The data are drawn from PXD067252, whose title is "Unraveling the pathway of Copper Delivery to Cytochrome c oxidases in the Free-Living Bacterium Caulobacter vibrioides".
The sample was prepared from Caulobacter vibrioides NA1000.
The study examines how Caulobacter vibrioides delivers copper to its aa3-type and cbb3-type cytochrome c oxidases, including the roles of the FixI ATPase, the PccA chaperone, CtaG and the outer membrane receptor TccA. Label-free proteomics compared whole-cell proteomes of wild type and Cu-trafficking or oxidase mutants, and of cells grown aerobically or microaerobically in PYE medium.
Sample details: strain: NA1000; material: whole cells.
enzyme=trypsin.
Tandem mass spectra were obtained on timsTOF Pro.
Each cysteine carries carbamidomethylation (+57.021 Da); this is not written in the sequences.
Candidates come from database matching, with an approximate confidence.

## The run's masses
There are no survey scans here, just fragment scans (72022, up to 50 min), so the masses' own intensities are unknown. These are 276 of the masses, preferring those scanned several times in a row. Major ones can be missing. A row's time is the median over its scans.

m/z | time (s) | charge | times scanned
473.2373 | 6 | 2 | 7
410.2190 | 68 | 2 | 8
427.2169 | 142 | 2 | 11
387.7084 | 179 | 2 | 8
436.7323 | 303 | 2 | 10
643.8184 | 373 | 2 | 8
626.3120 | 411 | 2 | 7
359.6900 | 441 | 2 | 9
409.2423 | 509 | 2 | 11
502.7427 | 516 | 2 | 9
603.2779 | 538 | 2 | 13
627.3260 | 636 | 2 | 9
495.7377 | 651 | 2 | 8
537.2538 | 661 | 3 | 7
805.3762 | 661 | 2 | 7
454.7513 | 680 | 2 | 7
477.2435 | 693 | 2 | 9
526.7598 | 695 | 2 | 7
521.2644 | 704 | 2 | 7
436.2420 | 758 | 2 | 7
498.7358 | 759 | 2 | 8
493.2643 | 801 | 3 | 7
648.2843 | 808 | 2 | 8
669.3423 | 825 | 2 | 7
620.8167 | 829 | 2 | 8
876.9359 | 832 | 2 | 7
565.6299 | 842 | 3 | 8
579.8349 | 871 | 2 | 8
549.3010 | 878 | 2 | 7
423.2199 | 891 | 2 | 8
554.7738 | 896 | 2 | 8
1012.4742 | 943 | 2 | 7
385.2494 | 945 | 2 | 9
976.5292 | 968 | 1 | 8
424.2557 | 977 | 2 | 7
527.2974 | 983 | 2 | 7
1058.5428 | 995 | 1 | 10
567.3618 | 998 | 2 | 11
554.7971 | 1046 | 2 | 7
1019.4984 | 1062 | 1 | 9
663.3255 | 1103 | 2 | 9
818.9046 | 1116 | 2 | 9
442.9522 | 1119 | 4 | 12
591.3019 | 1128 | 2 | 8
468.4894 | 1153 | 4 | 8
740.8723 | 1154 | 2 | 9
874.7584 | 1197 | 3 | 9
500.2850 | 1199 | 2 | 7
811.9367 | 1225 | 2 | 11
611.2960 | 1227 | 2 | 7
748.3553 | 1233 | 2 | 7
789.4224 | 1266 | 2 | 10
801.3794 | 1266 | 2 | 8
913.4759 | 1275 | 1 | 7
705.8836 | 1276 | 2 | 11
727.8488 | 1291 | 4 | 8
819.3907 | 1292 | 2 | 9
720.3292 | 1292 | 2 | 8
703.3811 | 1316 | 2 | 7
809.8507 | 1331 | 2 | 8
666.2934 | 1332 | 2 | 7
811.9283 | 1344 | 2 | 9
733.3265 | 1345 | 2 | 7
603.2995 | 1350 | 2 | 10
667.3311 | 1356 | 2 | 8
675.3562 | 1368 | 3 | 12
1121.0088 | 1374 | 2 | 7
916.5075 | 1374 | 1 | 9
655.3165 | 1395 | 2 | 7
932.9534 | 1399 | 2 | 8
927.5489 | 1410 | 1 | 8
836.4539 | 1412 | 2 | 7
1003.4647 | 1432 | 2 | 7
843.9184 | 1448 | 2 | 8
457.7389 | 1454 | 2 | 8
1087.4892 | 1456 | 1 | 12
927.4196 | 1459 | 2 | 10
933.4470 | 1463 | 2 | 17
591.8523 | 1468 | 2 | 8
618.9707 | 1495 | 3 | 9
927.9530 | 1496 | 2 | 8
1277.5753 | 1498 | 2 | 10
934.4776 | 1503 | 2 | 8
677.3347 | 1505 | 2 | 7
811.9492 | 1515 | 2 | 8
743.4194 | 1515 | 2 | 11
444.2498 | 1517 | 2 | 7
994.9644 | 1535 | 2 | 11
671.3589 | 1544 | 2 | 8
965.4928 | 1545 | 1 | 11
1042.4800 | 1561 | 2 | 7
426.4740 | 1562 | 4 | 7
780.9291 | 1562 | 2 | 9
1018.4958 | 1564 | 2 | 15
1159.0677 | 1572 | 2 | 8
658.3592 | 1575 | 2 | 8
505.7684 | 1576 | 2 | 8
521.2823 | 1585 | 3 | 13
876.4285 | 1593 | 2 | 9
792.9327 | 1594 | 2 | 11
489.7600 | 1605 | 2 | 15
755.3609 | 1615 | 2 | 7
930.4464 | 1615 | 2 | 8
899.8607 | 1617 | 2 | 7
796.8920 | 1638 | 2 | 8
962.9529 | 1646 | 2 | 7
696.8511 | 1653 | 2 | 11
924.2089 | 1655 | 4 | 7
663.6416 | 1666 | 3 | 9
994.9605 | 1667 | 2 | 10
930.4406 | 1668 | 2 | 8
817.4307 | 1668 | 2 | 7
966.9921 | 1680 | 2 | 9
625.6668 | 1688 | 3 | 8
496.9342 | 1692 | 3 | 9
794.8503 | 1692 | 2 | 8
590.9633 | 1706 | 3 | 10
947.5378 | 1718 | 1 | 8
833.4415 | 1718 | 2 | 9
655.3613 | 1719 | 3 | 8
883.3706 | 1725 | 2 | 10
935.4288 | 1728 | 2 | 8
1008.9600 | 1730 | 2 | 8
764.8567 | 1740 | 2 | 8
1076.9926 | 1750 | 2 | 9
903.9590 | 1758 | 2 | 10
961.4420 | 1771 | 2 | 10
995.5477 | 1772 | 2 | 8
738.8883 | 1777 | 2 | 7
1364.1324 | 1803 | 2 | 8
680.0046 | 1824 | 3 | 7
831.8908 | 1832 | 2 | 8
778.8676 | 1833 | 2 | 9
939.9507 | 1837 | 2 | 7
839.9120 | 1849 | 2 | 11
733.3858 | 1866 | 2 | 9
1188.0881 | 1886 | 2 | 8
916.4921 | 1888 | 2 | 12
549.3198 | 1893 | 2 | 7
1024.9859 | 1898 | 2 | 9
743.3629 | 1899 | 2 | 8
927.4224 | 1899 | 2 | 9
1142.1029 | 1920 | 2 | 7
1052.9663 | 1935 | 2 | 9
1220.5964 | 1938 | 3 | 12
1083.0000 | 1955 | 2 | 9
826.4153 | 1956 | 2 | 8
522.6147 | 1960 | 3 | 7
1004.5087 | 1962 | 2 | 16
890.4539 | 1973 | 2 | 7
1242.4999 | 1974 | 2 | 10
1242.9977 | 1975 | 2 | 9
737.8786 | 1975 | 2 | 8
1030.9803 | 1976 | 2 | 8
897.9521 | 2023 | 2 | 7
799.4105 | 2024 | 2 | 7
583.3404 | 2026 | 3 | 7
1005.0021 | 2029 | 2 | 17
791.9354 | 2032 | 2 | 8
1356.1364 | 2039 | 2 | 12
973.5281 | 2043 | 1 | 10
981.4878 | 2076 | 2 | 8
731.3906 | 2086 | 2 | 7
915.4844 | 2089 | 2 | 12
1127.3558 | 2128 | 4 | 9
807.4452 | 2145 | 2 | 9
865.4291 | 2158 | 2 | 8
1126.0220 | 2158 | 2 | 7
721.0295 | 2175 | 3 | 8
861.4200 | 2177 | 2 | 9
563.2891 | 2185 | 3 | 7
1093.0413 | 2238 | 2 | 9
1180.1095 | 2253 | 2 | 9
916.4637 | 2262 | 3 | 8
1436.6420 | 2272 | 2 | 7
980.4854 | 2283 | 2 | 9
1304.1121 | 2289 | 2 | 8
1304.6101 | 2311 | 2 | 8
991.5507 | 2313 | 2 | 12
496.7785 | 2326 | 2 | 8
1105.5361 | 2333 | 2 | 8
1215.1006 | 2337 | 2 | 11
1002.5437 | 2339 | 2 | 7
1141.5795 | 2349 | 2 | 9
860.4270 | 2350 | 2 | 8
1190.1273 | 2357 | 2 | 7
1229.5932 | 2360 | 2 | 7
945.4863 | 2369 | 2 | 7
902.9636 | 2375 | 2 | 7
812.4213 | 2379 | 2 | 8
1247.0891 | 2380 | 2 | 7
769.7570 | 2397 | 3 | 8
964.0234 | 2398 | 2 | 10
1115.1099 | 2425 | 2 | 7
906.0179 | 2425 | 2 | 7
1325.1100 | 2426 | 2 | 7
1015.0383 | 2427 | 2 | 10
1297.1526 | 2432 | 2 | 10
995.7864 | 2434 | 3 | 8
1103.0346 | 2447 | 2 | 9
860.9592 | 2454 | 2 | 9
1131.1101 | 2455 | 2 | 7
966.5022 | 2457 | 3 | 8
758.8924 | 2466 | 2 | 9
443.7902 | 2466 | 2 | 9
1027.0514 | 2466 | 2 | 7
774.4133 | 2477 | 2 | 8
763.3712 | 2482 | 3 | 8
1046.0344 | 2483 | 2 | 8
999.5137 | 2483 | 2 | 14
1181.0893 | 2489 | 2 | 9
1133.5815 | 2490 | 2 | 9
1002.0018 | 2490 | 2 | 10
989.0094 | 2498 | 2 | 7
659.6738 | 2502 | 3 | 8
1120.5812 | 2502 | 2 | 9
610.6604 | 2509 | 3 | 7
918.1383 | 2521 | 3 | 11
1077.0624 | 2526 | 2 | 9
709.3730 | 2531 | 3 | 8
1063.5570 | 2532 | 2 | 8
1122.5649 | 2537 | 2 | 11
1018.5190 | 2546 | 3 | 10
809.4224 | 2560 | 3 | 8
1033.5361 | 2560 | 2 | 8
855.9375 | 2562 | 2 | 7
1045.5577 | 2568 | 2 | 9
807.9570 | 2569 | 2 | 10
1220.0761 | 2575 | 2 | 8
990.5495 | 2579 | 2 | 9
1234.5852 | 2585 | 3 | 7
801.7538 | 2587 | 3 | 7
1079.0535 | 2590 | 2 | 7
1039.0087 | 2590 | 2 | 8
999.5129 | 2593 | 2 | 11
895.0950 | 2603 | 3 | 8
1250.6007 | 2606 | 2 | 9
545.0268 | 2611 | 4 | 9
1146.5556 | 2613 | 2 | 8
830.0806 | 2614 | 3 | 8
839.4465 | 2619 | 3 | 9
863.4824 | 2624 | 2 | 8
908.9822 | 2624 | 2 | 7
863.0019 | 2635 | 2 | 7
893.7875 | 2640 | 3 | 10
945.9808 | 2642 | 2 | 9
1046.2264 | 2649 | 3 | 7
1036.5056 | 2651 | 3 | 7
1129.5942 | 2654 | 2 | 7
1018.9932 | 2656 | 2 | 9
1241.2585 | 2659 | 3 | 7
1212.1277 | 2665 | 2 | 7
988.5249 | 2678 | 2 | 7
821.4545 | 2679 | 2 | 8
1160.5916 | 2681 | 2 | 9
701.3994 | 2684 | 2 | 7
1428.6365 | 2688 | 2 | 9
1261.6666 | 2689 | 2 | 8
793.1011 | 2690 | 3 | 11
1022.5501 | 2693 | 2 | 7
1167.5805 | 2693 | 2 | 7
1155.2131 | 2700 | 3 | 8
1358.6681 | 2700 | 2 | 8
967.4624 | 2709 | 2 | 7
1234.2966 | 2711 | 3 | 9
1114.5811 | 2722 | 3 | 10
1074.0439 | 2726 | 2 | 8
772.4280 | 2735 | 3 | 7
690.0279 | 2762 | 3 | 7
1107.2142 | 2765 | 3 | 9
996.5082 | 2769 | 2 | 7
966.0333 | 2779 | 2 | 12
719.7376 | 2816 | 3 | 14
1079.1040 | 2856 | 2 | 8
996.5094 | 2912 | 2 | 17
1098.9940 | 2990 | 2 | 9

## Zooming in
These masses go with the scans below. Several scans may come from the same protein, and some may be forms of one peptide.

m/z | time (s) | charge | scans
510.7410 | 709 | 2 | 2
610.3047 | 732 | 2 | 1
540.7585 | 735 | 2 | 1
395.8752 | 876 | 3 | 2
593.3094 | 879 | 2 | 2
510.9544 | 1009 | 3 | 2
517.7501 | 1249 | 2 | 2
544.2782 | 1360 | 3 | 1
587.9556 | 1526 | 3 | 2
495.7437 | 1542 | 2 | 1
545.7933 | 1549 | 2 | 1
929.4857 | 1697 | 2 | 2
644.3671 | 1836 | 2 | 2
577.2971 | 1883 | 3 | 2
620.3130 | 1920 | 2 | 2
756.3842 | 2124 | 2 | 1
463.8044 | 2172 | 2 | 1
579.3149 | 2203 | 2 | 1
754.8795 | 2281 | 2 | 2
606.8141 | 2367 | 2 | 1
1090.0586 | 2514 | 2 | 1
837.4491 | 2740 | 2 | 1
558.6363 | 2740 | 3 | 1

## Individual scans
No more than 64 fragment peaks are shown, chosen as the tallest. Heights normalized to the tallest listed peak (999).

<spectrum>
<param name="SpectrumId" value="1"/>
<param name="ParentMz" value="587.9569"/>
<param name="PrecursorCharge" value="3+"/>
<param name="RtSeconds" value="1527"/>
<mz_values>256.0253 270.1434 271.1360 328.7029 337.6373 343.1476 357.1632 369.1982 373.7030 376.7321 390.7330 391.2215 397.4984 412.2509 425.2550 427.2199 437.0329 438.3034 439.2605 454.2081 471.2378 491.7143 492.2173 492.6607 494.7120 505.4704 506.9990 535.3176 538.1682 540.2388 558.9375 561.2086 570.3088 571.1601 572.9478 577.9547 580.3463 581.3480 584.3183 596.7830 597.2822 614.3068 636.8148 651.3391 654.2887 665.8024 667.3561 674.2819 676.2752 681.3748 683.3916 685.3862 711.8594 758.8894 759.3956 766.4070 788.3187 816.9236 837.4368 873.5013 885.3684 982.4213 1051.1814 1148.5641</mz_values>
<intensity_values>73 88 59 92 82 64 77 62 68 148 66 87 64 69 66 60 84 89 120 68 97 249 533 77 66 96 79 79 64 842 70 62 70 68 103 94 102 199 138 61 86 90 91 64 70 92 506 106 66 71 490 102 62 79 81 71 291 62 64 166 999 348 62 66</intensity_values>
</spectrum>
Peaks accounted for: 885.3684: y9, 540.2388: y11++, 683.3916: b6, 982.4213: y10, 788.3187: y8, 491.7143: y10++, 584.3183: b12-H2O++, 674.2819: y6, 471.2378: b4, 597.2822: y12++ 13C, 337.6373: y6++, 759.3956: y15++ 13C, 758.8894: y15++, 357.1632: b3-NH3, 570.3088: b5, 454.2081: b4-NH3, 596.7830: y12++
Assignment: MNKPVLPPPGGPDDGDR [very high, 99%]
Source protein: DNA topoisomerase 4 subunit A (parC, O54478)

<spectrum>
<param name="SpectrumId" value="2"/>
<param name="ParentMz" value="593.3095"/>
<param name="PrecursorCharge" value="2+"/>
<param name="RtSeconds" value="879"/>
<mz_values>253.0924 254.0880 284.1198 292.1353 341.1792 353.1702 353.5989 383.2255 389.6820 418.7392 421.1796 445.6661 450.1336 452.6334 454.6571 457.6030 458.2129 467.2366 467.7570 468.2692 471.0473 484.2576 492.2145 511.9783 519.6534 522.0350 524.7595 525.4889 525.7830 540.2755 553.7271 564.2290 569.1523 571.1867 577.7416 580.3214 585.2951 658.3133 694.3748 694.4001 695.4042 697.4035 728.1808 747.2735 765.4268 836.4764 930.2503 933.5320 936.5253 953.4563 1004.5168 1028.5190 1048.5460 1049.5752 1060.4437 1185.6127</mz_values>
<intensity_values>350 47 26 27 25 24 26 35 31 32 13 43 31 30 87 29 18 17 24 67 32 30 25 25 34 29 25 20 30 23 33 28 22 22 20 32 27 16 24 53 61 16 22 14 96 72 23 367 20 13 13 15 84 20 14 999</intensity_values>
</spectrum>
Peaks accounted for: 1185.6127: parent, 933.5320: y9, 253.0924: b2, 765.4268: y7, 1048.5460: y10, 836.4764: y8, 694.4001: y6, 383.2255: y7++, 418.7392: y8++, 580.3214: y5-NH3, 484.2576: y4, 492.2145: b5, 467.2366: y4-NH3, 421.1796: b4
Assignment: HDPAAPIAHTR [very high, 99%]
Source protein: 5-methylcytosine-specific restriction enzyme MRR (CCNA_00658, A0A0H3C4A5)

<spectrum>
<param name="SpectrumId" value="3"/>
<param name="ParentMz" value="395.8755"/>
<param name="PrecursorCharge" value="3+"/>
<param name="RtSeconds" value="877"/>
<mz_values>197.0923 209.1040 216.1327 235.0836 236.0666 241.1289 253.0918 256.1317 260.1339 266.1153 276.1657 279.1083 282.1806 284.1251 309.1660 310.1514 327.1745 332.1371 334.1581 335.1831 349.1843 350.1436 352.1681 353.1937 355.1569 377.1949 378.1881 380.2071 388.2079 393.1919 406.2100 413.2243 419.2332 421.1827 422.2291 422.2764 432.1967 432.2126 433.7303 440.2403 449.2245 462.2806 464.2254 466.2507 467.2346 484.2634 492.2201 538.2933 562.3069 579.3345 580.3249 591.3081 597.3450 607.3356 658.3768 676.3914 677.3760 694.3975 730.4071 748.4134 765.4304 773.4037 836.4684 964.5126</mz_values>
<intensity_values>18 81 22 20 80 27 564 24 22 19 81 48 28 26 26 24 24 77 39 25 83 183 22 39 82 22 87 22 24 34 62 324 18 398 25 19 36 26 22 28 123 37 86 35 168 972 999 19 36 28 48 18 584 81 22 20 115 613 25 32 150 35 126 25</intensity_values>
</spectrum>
Same neutral mass as scan 2, at another charge and at about the same time. Shared peaks include that scan's b2, b4, b5, y4, y6, y7 and y8.
Peaks accounted for: 492.2201: b5, 484.2634: y4, 694.3975: y6, 597.3450: y5, 253.0918: b2, 421.1827: b4, 413.2243: y3, 350.1436: b3, 467.2346: y4-NH3, 765.4304: y7, 836.4684: y8, 677.3760: y6-NH3, 378.1881: b8-H2O++, 464.2254: a5, 276.1657: y2, 209.1040: int. AH, 332.1371: b3-H2O, 580.3249: y5-NH3, 466.2507: y4-H2O, 773.4037: b8, 748.4134: y7-NH3, 282.1806: int. API, 579.3345: y5-H2O, 284.1251: int. DPA, 310.1514: int. AHT, 235.0836: b2-H2O, 676.3914: y6-H2O
Assignment: HDPAAPIAHTR [very high, 99%]
Source protein: 5-methylcytosine-specific restriction enzyme MRR (CCNA_00658, A0A0H3C4A5)

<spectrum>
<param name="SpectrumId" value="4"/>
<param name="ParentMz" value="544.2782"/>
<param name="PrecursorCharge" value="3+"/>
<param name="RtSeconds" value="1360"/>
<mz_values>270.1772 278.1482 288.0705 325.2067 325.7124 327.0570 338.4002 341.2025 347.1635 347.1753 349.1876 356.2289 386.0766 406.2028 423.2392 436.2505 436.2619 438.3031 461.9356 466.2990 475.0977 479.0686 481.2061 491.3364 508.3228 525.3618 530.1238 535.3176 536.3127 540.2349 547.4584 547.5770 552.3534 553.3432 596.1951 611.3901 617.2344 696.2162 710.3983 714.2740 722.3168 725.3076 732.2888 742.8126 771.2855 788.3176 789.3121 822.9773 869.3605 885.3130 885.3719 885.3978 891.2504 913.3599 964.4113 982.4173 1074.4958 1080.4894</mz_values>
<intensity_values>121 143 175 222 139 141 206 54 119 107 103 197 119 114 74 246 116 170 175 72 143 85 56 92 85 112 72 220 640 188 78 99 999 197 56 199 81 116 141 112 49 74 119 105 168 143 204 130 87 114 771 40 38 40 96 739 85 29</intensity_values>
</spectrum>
Compared with scan 1, the neutral mass is about 131.04 Da lighter. The peaks in common include that scan's y8, y9, y10 and y11++. Moved by the same mass: that scan's b6 to 552.3534 (b5 here).
Peaks accounted for: 552.3534: b5, 885.3719: y9, 982.4173: y10, 325.2067: b6++, 535.3176: b5-NH3, 540.2349: y11++, 771.2855: y8-NH3, 788.3176: y8, 347.1635: y3, 714.2740: y7-NH3, 349.1876: int. PPPG, 964.4113: y10-H2O
Assignment: NKPVLPPPGGPDDGDR [high, 90%]
Source protein: DNA topoisomerase 4 subunit A (parC, O54478)

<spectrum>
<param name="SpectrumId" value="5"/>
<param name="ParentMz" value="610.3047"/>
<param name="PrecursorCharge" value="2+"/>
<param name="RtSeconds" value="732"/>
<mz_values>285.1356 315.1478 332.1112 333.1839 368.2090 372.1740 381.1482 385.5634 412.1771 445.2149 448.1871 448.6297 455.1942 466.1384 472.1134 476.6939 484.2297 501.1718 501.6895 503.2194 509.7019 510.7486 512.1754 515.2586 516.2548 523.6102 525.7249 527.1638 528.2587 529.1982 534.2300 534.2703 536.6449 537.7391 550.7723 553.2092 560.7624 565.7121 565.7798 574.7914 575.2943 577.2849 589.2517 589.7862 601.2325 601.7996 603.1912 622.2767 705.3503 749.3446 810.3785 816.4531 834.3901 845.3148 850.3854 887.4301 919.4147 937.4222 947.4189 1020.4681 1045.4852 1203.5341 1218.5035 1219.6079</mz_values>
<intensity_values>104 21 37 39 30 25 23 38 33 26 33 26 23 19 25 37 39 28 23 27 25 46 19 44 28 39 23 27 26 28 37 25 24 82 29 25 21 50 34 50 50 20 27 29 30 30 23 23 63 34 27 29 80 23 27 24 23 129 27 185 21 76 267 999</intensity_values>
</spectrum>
Peaks accounted for: 1219.6079: parent, 1020.4681: y8, 834.3901: y7, 705.3503: y6, 574.7914: y9++, 575.2943: y9++ 13C, 510.7486: y8++, 515.2586: b4, 333.1839: y3, 565.7798: y9-H2O++, 368.2090: b3-H2O, 601.7996: parent-NH3++, 887.4301: b7, 1045.4852: b9
Assignment: AKWEKEDTGR [very high, 99%]
Source protein: DNA topoisomerase 4 subunit A (parC, O54478)

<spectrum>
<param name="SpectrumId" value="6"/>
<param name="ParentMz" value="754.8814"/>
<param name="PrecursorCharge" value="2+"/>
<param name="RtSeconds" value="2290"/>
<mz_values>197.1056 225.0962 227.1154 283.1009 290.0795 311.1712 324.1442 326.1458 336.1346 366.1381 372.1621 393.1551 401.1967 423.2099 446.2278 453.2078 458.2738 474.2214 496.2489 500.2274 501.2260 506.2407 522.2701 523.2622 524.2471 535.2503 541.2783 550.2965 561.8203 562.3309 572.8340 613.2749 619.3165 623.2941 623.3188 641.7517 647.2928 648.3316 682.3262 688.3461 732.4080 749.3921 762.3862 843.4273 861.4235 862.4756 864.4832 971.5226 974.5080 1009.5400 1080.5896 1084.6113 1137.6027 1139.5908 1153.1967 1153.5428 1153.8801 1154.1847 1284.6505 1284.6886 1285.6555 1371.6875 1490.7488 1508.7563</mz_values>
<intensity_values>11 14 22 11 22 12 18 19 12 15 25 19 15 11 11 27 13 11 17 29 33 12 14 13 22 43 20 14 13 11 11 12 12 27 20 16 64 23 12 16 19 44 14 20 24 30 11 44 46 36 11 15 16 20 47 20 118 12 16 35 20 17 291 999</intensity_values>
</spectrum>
Peaks accounted for: 1508.7563: parent, 647.2928: b6, 974.5080: b9, 749.3921: y6, 535.2503: y4, 1009.5400: y8, 862.4756: y7, 500.2274: b5, 623.2941: b11-H2O++, 372.1621: b3, 861.4235: b8, 648.3316: y5, 1285.6555: y11 13C, 843.4273: b8-H2O, 324.1442: b6++, 1371.6875: y12, 1137.6027: y10, 1284.6505: y11, 225.0962: b2, 197.1056: a2, 1080.5896: y9
Assignment: HSFGAFLTICEVK [very high, 99%]
Source protein: 5-methylcytosine-specific restriction enzyme MRR (CCNA_00658, A0A0H3C4A5)

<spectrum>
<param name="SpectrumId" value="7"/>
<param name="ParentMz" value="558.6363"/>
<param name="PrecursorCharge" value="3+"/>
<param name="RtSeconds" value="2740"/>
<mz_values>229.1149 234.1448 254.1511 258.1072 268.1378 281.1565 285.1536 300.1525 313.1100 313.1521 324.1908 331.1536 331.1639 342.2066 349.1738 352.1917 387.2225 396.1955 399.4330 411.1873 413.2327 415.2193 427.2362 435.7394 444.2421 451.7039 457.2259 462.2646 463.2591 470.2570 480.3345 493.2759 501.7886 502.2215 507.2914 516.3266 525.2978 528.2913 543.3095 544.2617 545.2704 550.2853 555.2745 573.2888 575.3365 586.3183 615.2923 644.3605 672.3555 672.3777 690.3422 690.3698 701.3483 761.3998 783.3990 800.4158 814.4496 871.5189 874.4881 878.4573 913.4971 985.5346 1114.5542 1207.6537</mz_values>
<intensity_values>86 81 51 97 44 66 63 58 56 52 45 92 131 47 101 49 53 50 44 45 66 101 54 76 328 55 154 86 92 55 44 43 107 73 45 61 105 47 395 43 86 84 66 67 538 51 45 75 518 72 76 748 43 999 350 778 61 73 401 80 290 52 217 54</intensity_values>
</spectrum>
Peaks accounted for: 761.3998: y7, 800.4158: b7, 690.3698: y6, 575.3365: y5, 672.3555: b6, 874.4881: y8, 543.3095: b5, 783.3990: b7-NH3, 444.2421: b4, 913.4971: b8, 1114.5542: y10-NH3, 457.2259: int. DLVE, 331.1639: b3, 525.2978: b5-H2O, 349.1738: y3, 415.2193: int. SDLV, 258.1072: int. EQ, 462.2646: y4, 550.2853: b10++, 234.1448: y2, 644.3605: a6, 672.3777: y12++, 313.1521: b3-H2O, 985.5346: y9-NH3
Assignment: KSDLVEQLADLIDSK [very high, 99%]
Source protein: DNA topoisomerase 4 subunit A (parC, O54478)

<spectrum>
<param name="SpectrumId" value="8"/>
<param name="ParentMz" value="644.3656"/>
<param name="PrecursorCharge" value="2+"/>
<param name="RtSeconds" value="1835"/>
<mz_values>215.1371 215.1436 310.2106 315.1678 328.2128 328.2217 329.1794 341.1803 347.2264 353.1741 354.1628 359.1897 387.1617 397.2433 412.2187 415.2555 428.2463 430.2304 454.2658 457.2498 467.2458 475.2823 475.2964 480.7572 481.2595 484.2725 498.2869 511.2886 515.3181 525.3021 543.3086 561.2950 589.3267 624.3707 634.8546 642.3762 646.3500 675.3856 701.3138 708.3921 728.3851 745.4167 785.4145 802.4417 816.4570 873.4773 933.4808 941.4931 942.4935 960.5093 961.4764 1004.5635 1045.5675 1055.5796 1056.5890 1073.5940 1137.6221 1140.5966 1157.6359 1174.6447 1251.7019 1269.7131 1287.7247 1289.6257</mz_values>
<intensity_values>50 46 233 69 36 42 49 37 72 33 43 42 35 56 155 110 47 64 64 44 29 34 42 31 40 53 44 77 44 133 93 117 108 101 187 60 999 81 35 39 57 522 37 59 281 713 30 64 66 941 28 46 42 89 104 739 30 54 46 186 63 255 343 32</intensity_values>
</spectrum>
Peaks accounted for: 646.3500: y6, 960.5093: y10, 1073.5940: y11, 873.4773: y9, 745.4167: y7, 1287.7247: parent, 816.4570: y8, 310.2106: b3-H2O, 1174.6447: y12, 525.3021: b6-H2O, 415.2555: b4, 589.3267: y5, 1056.5890: y11-H2O 13C, 624.3707: b7-H2O, 543.3086: b6, 1055.5796: y11-H2O, 347.2264: y3, 315.1678: y6-NH3++, 942.4935: y10-H2O, 454.2658: b5-H2O, 941.4931: b10, 642.3762: b7, 728.3851: y7-NH3, 397.2433: b4-H2O, 215.1371: b2, 329.1794: int. QSI, 515.3181: a6, 328.2217: b3, 359.1897: int. TLSG, 387.1617: int. GNQS, 475.2823: y4, 480.7572: y10++
Assignment: LTLSGAVGNQSIK [very high, 99%]
Source protein: Porin (CCNA_02741, A0A0H3CBE4)

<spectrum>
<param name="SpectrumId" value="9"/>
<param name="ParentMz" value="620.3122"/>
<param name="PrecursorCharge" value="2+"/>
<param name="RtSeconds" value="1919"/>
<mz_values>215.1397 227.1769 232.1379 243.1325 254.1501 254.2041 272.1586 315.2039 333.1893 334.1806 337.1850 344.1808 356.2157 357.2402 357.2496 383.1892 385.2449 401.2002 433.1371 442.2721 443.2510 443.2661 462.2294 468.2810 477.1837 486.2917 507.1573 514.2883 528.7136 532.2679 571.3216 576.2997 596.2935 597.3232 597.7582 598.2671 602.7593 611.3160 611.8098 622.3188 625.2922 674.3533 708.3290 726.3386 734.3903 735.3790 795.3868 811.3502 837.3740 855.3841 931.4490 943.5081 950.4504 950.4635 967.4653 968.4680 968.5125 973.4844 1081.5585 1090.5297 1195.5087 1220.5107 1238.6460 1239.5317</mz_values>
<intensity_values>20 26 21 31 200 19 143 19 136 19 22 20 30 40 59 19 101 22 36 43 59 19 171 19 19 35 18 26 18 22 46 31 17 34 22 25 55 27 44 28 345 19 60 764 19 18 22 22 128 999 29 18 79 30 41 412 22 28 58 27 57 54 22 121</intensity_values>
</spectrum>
Peaks accounted for: 855.3841: y7, 726.3386: y6, 968.4680: y8, 625.2922: y5, 254.1501: b3-H2O, 462.2294: y4, 272.1586: b3, 333.1893: y3, 837.3740: y7-H2O, 385.2449: b4, 708.3290: y6-H2O, 357.2496: a4, 443.2510: int. SLLE, 1081.5585: y9, 611.8098: parent-NH3++, 486.2917: a5, 597.3232: b6-H2O, 243.1325: int. LE, 356.2157: int. LLE, 950.4635: y8-H2O, 611.3160: parent-H2O++, 227.1769: int. LL, 514.2883: b5, 532.2679: y9-H2O++, 232.1379: y2, 344.1808: int. LET, 215.1397: int. LE-CO
Assignment: ASLLETYETGR [very high, 99%]
Source protein: DNA topoisomerase 4 subunit A (parC, O54478)

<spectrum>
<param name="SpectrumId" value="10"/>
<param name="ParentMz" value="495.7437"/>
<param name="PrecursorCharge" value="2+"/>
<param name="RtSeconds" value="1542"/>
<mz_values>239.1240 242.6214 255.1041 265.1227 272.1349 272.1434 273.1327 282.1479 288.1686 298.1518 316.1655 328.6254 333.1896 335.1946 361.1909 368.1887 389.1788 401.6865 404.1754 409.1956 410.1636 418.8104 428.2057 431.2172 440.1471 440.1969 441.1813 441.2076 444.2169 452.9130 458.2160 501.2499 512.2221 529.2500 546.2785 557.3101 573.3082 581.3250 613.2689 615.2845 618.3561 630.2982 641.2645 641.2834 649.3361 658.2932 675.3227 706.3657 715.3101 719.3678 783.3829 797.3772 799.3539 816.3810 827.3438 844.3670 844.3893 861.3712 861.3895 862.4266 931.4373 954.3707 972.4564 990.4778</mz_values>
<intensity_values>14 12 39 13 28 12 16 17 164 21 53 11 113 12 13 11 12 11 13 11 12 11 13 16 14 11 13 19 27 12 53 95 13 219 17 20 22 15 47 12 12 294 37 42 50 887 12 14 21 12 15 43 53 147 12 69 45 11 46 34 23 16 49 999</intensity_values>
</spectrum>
Peaks accounted for: 990.4778: parent, 658.2932: b5, 630.2982: a5, 529.2500: b4, 816.3810: y6-H2O, 333.1896: y2, 844.3670: b6, 458.2160: b3, 316.1655: y2-NH3, 255.1041: b2-NH3, 641.2645: b5-NH3, 272.1349: b2, 444.2169: y3-H2O, 441.1813: b3-NH3, 512.2221: b4-NH3, 827.3438: b6-NH3, 440.1969: b3-H2O
Assignment: RDWAEWK [high, 95%]
Source protein: DNA topoisomerase 4 subunit A (parC, O54478)

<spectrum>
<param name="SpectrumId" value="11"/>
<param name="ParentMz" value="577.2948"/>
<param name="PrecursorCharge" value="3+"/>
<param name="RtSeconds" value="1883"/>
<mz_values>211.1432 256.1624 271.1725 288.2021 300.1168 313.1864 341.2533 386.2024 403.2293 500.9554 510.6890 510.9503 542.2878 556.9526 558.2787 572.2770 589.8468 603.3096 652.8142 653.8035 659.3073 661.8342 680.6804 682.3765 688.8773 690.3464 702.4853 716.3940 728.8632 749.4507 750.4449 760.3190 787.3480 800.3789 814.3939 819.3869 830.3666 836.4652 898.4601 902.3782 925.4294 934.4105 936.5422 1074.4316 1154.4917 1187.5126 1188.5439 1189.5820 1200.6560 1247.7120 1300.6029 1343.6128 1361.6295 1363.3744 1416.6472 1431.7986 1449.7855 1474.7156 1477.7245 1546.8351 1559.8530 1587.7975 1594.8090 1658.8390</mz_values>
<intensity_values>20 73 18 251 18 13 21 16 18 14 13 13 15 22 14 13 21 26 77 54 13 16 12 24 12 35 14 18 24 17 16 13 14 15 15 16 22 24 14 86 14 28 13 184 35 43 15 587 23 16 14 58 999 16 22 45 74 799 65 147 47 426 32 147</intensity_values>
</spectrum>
Peaks accounted for: 1361.6295: y12, 1474.7156: y13, 1189.5820: y10, 1587.7975: y14, 288.2021: y2, 1658.8390: y15, 652.8142: y11++, 256.1624: b3, 1343.6128: y12-H2O, 690.3464: y6, 934.4105: y8, 603.3096: y5, 728.8632: y13-H2O++, 403.2293: y3, 271.1725: y2-NH3, 386.2024: y3-NH3, 819.3869: y7
Assignment: AALLGDVRDESAEDIR [very high, 99%]
Source protein: DNA topoisomerase 4 subunit A (parC, O54478)

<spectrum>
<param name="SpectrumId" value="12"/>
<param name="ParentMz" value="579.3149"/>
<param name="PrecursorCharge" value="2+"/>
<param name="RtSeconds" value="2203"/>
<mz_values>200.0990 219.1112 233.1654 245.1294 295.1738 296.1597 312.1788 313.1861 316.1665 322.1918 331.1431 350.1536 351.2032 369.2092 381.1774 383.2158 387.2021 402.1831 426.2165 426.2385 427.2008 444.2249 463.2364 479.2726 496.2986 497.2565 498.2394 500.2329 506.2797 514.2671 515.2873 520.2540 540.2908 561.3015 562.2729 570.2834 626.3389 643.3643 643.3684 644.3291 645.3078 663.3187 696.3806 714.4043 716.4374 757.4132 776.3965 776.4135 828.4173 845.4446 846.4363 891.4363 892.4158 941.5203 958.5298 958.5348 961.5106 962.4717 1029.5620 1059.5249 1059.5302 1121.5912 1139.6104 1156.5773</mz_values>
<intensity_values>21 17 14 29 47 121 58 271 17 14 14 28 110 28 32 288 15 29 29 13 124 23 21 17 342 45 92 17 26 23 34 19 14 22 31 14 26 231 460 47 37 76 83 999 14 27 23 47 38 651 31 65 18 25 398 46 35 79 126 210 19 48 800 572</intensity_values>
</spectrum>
Peaks accounted for: 714.4043: y6, 845.4446: y7, 643.3684: y5, 958.5298: y8, 496.2986: y4, 383.2158: y3, 313.1861: b3, 1029.5620: y9, 427.2008: b4-NH3, 296.1597: b3-NH3, 498.2394: b5-NH3, 312.1788: y2, 644.3291: b6-H2O, 295.1738: b3-H2O, 497.2565: b5-H2O, 828.4173: y7-NH3, 645.3078: b6-NH3, 515.2873: y9++, 245.1294: int. LM, 426.2165: b4-H2O, 350.1536: int. MAF, 757.4132: b7-H2O, 626.3389: y5-NH3, 444.2249: b4, 200.0990: b2, 463.2364: int. LMAF, 479.2726: y4-NH3, 219.1112: int. AF, 316.1665: int. ALM, 322.1918: y5++
Assignment: QALMAFLAHR [very high, 99%]
Source protein: DNA topoisomerase 4 subunit A (parC, O54478)

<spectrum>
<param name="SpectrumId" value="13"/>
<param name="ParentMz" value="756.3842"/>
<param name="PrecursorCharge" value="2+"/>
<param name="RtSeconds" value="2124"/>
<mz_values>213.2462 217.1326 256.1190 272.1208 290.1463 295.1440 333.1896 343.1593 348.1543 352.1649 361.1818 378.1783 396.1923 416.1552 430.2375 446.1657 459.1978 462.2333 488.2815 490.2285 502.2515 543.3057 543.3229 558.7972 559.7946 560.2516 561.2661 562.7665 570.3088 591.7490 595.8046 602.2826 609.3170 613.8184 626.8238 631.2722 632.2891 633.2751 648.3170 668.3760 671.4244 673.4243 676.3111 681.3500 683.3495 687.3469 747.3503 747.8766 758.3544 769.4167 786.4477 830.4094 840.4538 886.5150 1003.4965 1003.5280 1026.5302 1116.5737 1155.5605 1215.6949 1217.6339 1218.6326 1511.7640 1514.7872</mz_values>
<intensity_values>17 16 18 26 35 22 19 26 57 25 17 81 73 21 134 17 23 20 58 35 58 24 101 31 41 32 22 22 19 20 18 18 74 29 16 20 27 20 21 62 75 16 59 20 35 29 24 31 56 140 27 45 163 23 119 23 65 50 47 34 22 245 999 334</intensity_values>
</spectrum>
Peaks accounted for: 1511.7640: parent, 769.4167: y7-NH3, 430.2375: y4, 1003.4965: y9, 543.3229: y5, 378.1783: b3-H2O, 671.4244: y6, 609.3170: y11++, 396.1923: b3, 502.2515: y9++, 1116.5737: y10, 558.7972: y10++, 747.8766: parent-NH3++, 786.4477: y7, 1217.6339: y11, 295.1440: b2, 333.1896: y3
Assignment: FFTLGCDKLPSAR [very high, 99%]
Source protein: DNA topoisomerase 4 subunit A (parC, O54478)

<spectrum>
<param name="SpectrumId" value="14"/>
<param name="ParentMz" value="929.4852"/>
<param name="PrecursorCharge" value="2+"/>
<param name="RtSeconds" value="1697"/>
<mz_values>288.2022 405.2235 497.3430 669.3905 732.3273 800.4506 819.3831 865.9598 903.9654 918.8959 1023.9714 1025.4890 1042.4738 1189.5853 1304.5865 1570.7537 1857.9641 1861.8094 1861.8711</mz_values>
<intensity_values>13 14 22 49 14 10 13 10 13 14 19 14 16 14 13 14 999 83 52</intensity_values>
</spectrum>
Compared with scan 11, this peptide measures about 128.09 Da heavier. Shared peaks include scan 11's y2, y7 and y10.
Peaks accounted for: 1857.9641: parent, 669.3905: b7, 497.3430: b5, 1189.5853: y10, 1570.7537: b15, 288.2022: y2, 819.3831: y7
Assignment: KAALLGDVRDESAEDIR [high, 90%]
Source protein: DNA topoisomerase 4 subunit A (parC, O54478)

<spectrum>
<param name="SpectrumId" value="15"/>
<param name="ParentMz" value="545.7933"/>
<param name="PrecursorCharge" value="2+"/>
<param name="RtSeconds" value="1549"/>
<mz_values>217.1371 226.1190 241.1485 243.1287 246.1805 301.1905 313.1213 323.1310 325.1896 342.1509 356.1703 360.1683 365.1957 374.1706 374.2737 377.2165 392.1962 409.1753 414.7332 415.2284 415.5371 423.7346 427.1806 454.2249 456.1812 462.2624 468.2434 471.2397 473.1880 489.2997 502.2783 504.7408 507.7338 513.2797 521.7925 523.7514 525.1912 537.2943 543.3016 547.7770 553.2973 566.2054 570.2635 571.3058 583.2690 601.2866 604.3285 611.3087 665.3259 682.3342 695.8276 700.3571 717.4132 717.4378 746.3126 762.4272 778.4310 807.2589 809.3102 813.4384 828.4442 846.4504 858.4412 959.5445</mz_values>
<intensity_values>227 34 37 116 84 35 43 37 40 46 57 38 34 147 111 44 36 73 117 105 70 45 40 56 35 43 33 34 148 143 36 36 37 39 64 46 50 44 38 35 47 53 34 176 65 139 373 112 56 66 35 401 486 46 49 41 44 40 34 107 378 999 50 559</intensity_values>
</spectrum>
Peaks accounted for: 846.4504: y7, 959.5445: y8, 717.4132: y6, 828.4442: y7-H2O, 604.3285: y5, 217.1371: a2, 473.1880: int. ELDD, 374.1706: b3, 489.2997: y4, 414.7332: y7-H2O++, 374.2737: y3, 246.1805: y2, 356.1703: b3-H2O, 423.7346: y7++
Assignment: MIELDDKVK [very high, 99%]
Source protein: DNA topoisomerase 4 subunit A (parC, O54478)

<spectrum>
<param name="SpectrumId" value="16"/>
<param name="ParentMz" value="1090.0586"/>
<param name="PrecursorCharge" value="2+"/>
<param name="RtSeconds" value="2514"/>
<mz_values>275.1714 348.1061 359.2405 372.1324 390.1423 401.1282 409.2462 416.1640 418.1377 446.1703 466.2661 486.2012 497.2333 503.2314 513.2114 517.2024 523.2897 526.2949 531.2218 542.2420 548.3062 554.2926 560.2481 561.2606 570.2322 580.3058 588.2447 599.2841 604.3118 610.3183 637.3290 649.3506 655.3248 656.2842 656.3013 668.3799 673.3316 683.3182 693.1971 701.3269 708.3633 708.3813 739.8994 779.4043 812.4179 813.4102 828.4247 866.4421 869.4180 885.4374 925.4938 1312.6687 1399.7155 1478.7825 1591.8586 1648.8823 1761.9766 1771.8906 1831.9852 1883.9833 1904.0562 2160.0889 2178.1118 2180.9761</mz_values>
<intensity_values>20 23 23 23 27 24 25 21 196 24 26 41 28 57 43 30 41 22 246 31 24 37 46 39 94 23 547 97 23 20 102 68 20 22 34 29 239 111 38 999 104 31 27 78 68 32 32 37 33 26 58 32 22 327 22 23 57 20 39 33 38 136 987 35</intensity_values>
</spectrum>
Peaks accounted for: none made
Assignment: unidentified

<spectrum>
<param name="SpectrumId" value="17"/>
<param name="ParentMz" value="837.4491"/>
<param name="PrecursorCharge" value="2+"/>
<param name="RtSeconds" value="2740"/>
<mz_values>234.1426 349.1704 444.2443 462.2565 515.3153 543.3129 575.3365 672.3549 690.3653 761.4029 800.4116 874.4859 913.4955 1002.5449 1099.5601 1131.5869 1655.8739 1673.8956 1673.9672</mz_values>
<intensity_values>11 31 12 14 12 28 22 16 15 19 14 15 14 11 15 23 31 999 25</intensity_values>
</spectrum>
The same neutral mass as scan 7, in a different charge state and at about the same time. Shared peaks include that scan's b8, y2, y3, y4, y5, y6, y7 and y8.
Peaks accounted for: 1673.8956: parent, 349.1704: y3, 543.3129: b5, 1131.5869: y10, 575.3365: y5, 761.4029: y7, 672.3549: b6, 690.3653: y6, 874.4859: y8, 1099.5601: b10, 800.4116: b7, 462.2565: y4, 913.4955: b8, 515.3153: a5, 444.2443: b4, 1002.5449: y9, 234.1426: y2
Assignment: KSDLVEQLADLIDSK [very high, 99%]
Source protein: DNA topoisomerase 4 subunit A (parC, O54478)

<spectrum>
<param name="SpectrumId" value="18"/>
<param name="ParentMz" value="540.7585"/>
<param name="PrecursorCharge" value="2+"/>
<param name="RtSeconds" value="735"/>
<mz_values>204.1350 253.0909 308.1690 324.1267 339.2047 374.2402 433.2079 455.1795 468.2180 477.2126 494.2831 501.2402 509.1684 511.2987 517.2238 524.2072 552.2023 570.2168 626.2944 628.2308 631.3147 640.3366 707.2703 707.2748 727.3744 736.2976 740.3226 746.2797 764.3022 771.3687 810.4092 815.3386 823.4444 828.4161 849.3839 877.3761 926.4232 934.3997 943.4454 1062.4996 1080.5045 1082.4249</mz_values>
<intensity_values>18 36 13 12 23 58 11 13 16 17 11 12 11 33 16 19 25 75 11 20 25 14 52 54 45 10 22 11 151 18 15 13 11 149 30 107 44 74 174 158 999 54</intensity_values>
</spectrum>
Peaks accounted for: 1080.5045: parent, 943.4454: y9, 764.3022: b7, 828.4161: y8, 877.3761: b8, 570.2168: b5, 934.3997: b9, 374.2402: y4, 707.2748: b6, 727.3744: y7, 926.4232: y9-NH3, 253.0909: b2, 511.2987: y5, 849.3839: a8, 552.2023: b5-H2O, 204.1350: y2, 810.4092: y8-H2O, 640.3366: y6, 308.1690: int. HGL, 746.2797: b7-H2O, 736.2976: a7
Assignment: HDTSEHGLGK [very high, 99%]
Source protein: Porin (CCNA_02741, A0A0H3CBE4)

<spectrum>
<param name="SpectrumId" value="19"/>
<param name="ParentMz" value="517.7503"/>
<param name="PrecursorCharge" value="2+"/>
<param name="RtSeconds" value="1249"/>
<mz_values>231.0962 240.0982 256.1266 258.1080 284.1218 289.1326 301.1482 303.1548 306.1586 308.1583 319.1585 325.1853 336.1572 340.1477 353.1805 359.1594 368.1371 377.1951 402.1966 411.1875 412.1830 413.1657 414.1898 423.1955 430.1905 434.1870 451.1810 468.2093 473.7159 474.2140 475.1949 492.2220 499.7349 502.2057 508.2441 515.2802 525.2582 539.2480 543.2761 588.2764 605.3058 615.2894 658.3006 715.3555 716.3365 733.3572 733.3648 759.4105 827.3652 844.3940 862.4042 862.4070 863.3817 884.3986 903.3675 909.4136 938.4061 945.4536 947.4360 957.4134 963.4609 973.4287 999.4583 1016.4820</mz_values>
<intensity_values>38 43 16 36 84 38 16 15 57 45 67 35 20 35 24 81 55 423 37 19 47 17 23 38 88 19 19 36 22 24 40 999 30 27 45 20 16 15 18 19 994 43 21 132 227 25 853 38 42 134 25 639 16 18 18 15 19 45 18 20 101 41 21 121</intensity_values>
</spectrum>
Peaks accounted for: 492.2220: y4, 605.3058: y5, 733.3648: y6, 862.4070: y7, 377.1951: y3, 716.3365: y6-NH3, 844.3940: y7-H2O, 715.3555: y6-H2O, 963.4609: y8, 430.1905: b4, 284.1218: b3-H2O, 306.1586: y2, 412.1830: b4-H2O, 240.0982: int. EQ-H2O, 475.1949: y4-NH3, 423.1955: y7-NH3++, 231.0962: int. TE, 289.1326: y2-NH3, 402.1966: a4, 258.1080: int. EQ, 474.2140: y4-H2O, 473.7159: y8-NH3++, 658.3006: b6, 515.2802: a5, 588.2764: y5-NH3, 543.2761: b5, 413.1657: b4-NH3, 303.1548: y5++
Assignment: ATEQIDAMR [very high, 99%]
Source protein: Organic solvent resistance transport system permease (CCNA_03809, A0A0H3CEF2)

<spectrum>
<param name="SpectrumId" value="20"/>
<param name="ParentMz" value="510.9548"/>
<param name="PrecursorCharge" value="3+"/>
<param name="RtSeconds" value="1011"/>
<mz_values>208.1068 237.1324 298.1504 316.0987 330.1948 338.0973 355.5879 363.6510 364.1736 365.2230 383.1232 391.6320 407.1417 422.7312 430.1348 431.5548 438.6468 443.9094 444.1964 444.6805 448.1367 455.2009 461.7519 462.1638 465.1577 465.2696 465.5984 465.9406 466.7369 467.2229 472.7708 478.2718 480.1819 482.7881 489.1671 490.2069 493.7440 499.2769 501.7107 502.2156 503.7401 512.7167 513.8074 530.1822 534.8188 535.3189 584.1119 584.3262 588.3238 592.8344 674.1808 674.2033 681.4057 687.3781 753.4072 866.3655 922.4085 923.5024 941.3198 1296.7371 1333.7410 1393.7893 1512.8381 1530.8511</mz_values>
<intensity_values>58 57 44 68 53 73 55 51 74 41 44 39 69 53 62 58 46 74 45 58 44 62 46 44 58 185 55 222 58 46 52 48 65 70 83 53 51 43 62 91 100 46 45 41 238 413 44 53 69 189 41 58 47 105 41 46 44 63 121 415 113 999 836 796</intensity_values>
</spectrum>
Peaks accounted for: 1393.7893: y13, 1530.8511: parent, 1296.7371: y12, 534.8188: y10++, 465.2696: y13+++, 687.3781: y7, 923.5024: y9-NH3, 330.1948: b3-H2O
Assignment: HPLDKPRPTGVTGR [high, 90%]
Source protein: DNA topoisomerase 4 subunit A (parC, O54478)

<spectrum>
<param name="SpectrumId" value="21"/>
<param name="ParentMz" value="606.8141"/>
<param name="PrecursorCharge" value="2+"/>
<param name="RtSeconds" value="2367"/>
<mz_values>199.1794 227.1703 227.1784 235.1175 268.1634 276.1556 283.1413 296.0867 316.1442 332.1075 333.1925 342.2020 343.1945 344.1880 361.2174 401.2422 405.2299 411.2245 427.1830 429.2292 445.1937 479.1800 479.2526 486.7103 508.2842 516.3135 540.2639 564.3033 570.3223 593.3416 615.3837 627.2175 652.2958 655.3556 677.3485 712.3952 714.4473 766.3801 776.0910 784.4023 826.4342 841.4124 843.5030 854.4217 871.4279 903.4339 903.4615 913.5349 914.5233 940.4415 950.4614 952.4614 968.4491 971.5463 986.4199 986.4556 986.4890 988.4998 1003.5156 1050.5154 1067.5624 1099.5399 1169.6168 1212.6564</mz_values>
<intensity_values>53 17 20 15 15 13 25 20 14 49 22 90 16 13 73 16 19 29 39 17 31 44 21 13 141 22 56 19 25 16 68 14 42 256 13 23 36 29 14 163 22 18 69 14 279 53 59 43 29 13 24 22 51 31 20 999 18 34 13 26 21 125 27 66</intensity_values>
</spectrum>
Peaks accounted for: 986.4556: y8, 871.4279: y7, 655.3556: y5, 784.4023: y6, 508.2842: y4, 1099.5399: y9, 342.2020: b3, 361.2174: y3, 540.2639: b5-H2O, 199.1794: a2, 968.4491: y8-H2O, 332.1075: int. DSE, 479.1800: int. DSEF, 445.1937: int. IDSE, 766.3801: y6-H2O, 411.2245: b4-H2O, 227.1784: b2, 429.2292: b4, 344.1880: y3-NH3
Assignment: LIDSEFFSVR [very high, 99%]
Source protein: 5-methylcytosine-specific restriction enzyme MRR (CCNA_00658, A0A0H3C4A5)

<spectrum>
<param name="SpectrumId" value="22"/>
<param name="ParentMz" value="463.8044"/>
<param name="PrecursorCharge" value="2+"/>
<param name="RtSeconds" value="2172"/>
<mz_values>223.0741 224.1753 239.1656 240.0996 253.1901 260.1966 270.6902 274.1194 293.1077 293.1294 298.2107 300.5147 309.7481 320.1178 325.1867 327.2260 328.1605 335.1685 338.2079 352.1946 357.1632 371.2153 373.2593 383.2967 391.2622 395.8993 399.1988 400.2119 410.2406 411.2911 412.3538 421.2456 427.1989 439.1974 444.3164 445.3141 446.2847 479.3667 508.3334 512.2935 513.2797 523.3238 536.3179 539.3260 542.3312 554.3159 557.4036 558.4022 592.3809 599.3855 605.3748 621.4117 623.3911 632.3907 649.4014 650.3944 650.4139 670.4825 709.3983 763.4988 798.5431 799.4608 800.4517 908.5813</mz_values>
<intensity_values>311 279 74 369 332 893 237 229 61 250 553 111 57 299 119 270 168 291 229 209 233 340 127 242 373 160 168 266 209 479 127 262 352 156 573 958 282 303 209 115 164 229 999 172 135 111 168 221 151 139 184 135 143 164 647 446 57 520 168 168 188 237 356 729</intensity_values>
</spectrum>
Peaks accounted for: 536.3179: b5-H2O, 260.1966: y2, 649.4014: b6-H2O, 444.3164: y4, 298.2107: int. IIA, 670.4825: y6, 391.2622: y7-NH3++, 240.0996: b2-NH3, 270.6902: y5-NH3++, 352.1946: b3-H2O, 798.5431: y7, 557.4036: y5
Assignment: QQIIALIK [very high, 99%]
Source protein: 5-methylcytosine-specific restriction enzyme MRR (CCNA_00658, A0A0H3C4A5)

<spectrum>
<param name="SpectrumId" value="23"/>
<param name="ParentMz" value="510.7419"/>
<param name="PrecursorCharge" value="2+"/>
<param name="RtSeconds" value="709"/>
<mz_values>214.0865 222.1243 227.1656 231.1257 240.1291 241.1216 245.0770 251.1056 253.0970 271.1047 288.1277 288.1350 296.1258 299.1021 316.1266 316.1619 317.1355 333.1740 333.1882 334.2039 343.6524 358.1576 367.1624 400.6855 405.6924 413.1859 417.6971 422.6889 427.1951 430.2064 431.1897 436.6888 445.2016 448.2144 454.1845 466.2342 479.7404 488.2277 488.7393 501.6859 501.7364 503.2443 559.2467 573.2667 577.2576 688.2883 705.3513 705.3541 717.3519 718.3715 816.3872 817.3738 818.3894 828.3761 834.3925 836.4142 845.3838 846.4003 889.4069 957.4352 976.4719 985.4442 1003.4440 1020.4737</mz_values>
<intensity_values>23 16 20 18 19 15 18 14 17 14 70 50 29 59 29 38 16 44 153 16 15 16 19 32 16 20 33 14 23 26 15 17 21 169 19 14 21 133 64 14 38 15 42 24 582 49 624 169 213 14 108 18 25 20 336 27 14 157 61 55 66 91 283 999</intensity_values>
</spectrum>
Relative to scan 5, this peptide measures about 199.13 Da lighter. Recurring here: that scan's y3, y6 and y7. Shifted by that mass: that scan's b4 to 316.1266 (b2 here), b7 to 688.2883 (b5 here).
Peaks accounted for: 1020.4737: parent, 705.3513: y6, 577.2576: y5, 834.3925: y7, 448.2144: y4, 333.1882: y3, 816.3872: y7-H2O, 288.1350: a2, 688.2883: b5, 559.2467: y5-H2O, 501.7364: parent-H2O++, 316.1619: y3-NH3, 417.6971: y7++, 316.1266: b2, 430.2064: y4-H2O, 573.2667: b4, 427.1951: b3-NH3, 245.0770: int. ED, 817.3738: y7-NH3, 431.1897: y4-NH3
Assignment: WEKEDTGR [very high, 99%]
Source protein: DNA topoisomerase 4 subunit A (parC, O54478)

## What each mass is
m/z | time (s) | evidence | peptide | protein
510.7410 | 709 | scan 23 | WEKEDTGR | parC
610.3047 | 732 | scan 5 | AKWEKEDTGR | parC
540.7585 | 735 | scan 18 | HDTSEHGLGK | Porin (A0A0H3CBE4)
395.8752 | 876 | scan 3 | HDPAAPIAHTR | 5-methylcytosine-specific restriction enzyme MRR (A0A0H3C4A5)
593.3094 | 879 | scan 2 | HDPAAPIAHTR | 5-methylcytosine-specific restriction enzyme MRR (A0A0H3C4A5)
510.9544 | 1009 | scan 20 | HPLDKPRPTGVTGR | parC
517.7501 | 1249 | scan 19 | ATEQIDAMR | Organic solvent resistance transport system permease (A0A0H3CEF2)
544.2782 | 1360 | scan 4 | NKPVLPPPGGPDDGDR | parC
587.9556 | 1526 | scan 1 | MNKPVLPPPGGPDDGDR | parC
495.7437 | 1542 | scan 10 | RDWAEWK | parC
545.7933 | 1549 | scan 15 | MIELDDKVK | parC
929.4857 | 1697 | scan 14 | KAALLGDVRDESAEDIR | parC
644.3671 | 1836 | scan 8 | LTLSGAVGNQSIK | Porin (A0A0H3CBE4)
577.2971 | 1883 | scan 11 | AALLGDVRDESAEDIR | parC
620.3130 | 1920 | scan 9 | ASLLETYETGR | parC
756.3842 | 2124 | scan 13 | FFTLGCDKLPSAR | parC
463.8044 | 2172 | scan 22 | QQIIALIK | 5-methylcytosine-specific restriction enzyme MRR (A0A0H3C4A5)
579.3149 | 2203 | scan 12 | QALMAFLAHR | parC
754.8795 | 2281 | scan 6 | HSFGAFLTICEVK | 5-methylcytosine-specific restriction enzyme MRR (A0A0H3C4A5)
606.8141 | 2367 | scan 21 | LIDSEFFSVR | 5-methylcytosine-specific restriction enzyme MRR (A0A0H3C4A5)
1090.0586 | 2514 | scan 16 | unlabelled | -
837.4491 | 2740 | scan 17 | KSDLVEQLADLIDSK | parC
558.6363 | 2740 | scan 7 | KSDLVEQLADLIDSK | parC

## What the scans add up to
- Scans 1, 4, 5, 7, 9, 10, 11, 12, 13, 14, 15, 17, 20 and 23: 13 peptides of DNA topoisomerase 4 subunit A (parC, O54478). These scans cover residues 1-17, 238-248, 255-264, 280-311, 360-369, 492-505, 581-593, 602-610 and 727-733 of its 759 residues.
- Scans 2, 3, 6, 21 and 22: 4 peptides of 5-methylcytosine-specific restriction enzyme MRR (CCNA_00658, A0A0H3C4A5). These scans cover residues 101-111, 131-143, 195-202 and 298-307 of its 347 residues.
- Scans 8 and 18: 2 peptides of Porin (CCNA_02741, A0A0H3CBE4). These scans cover residues 168-180 and 207-216 of its 230 residues.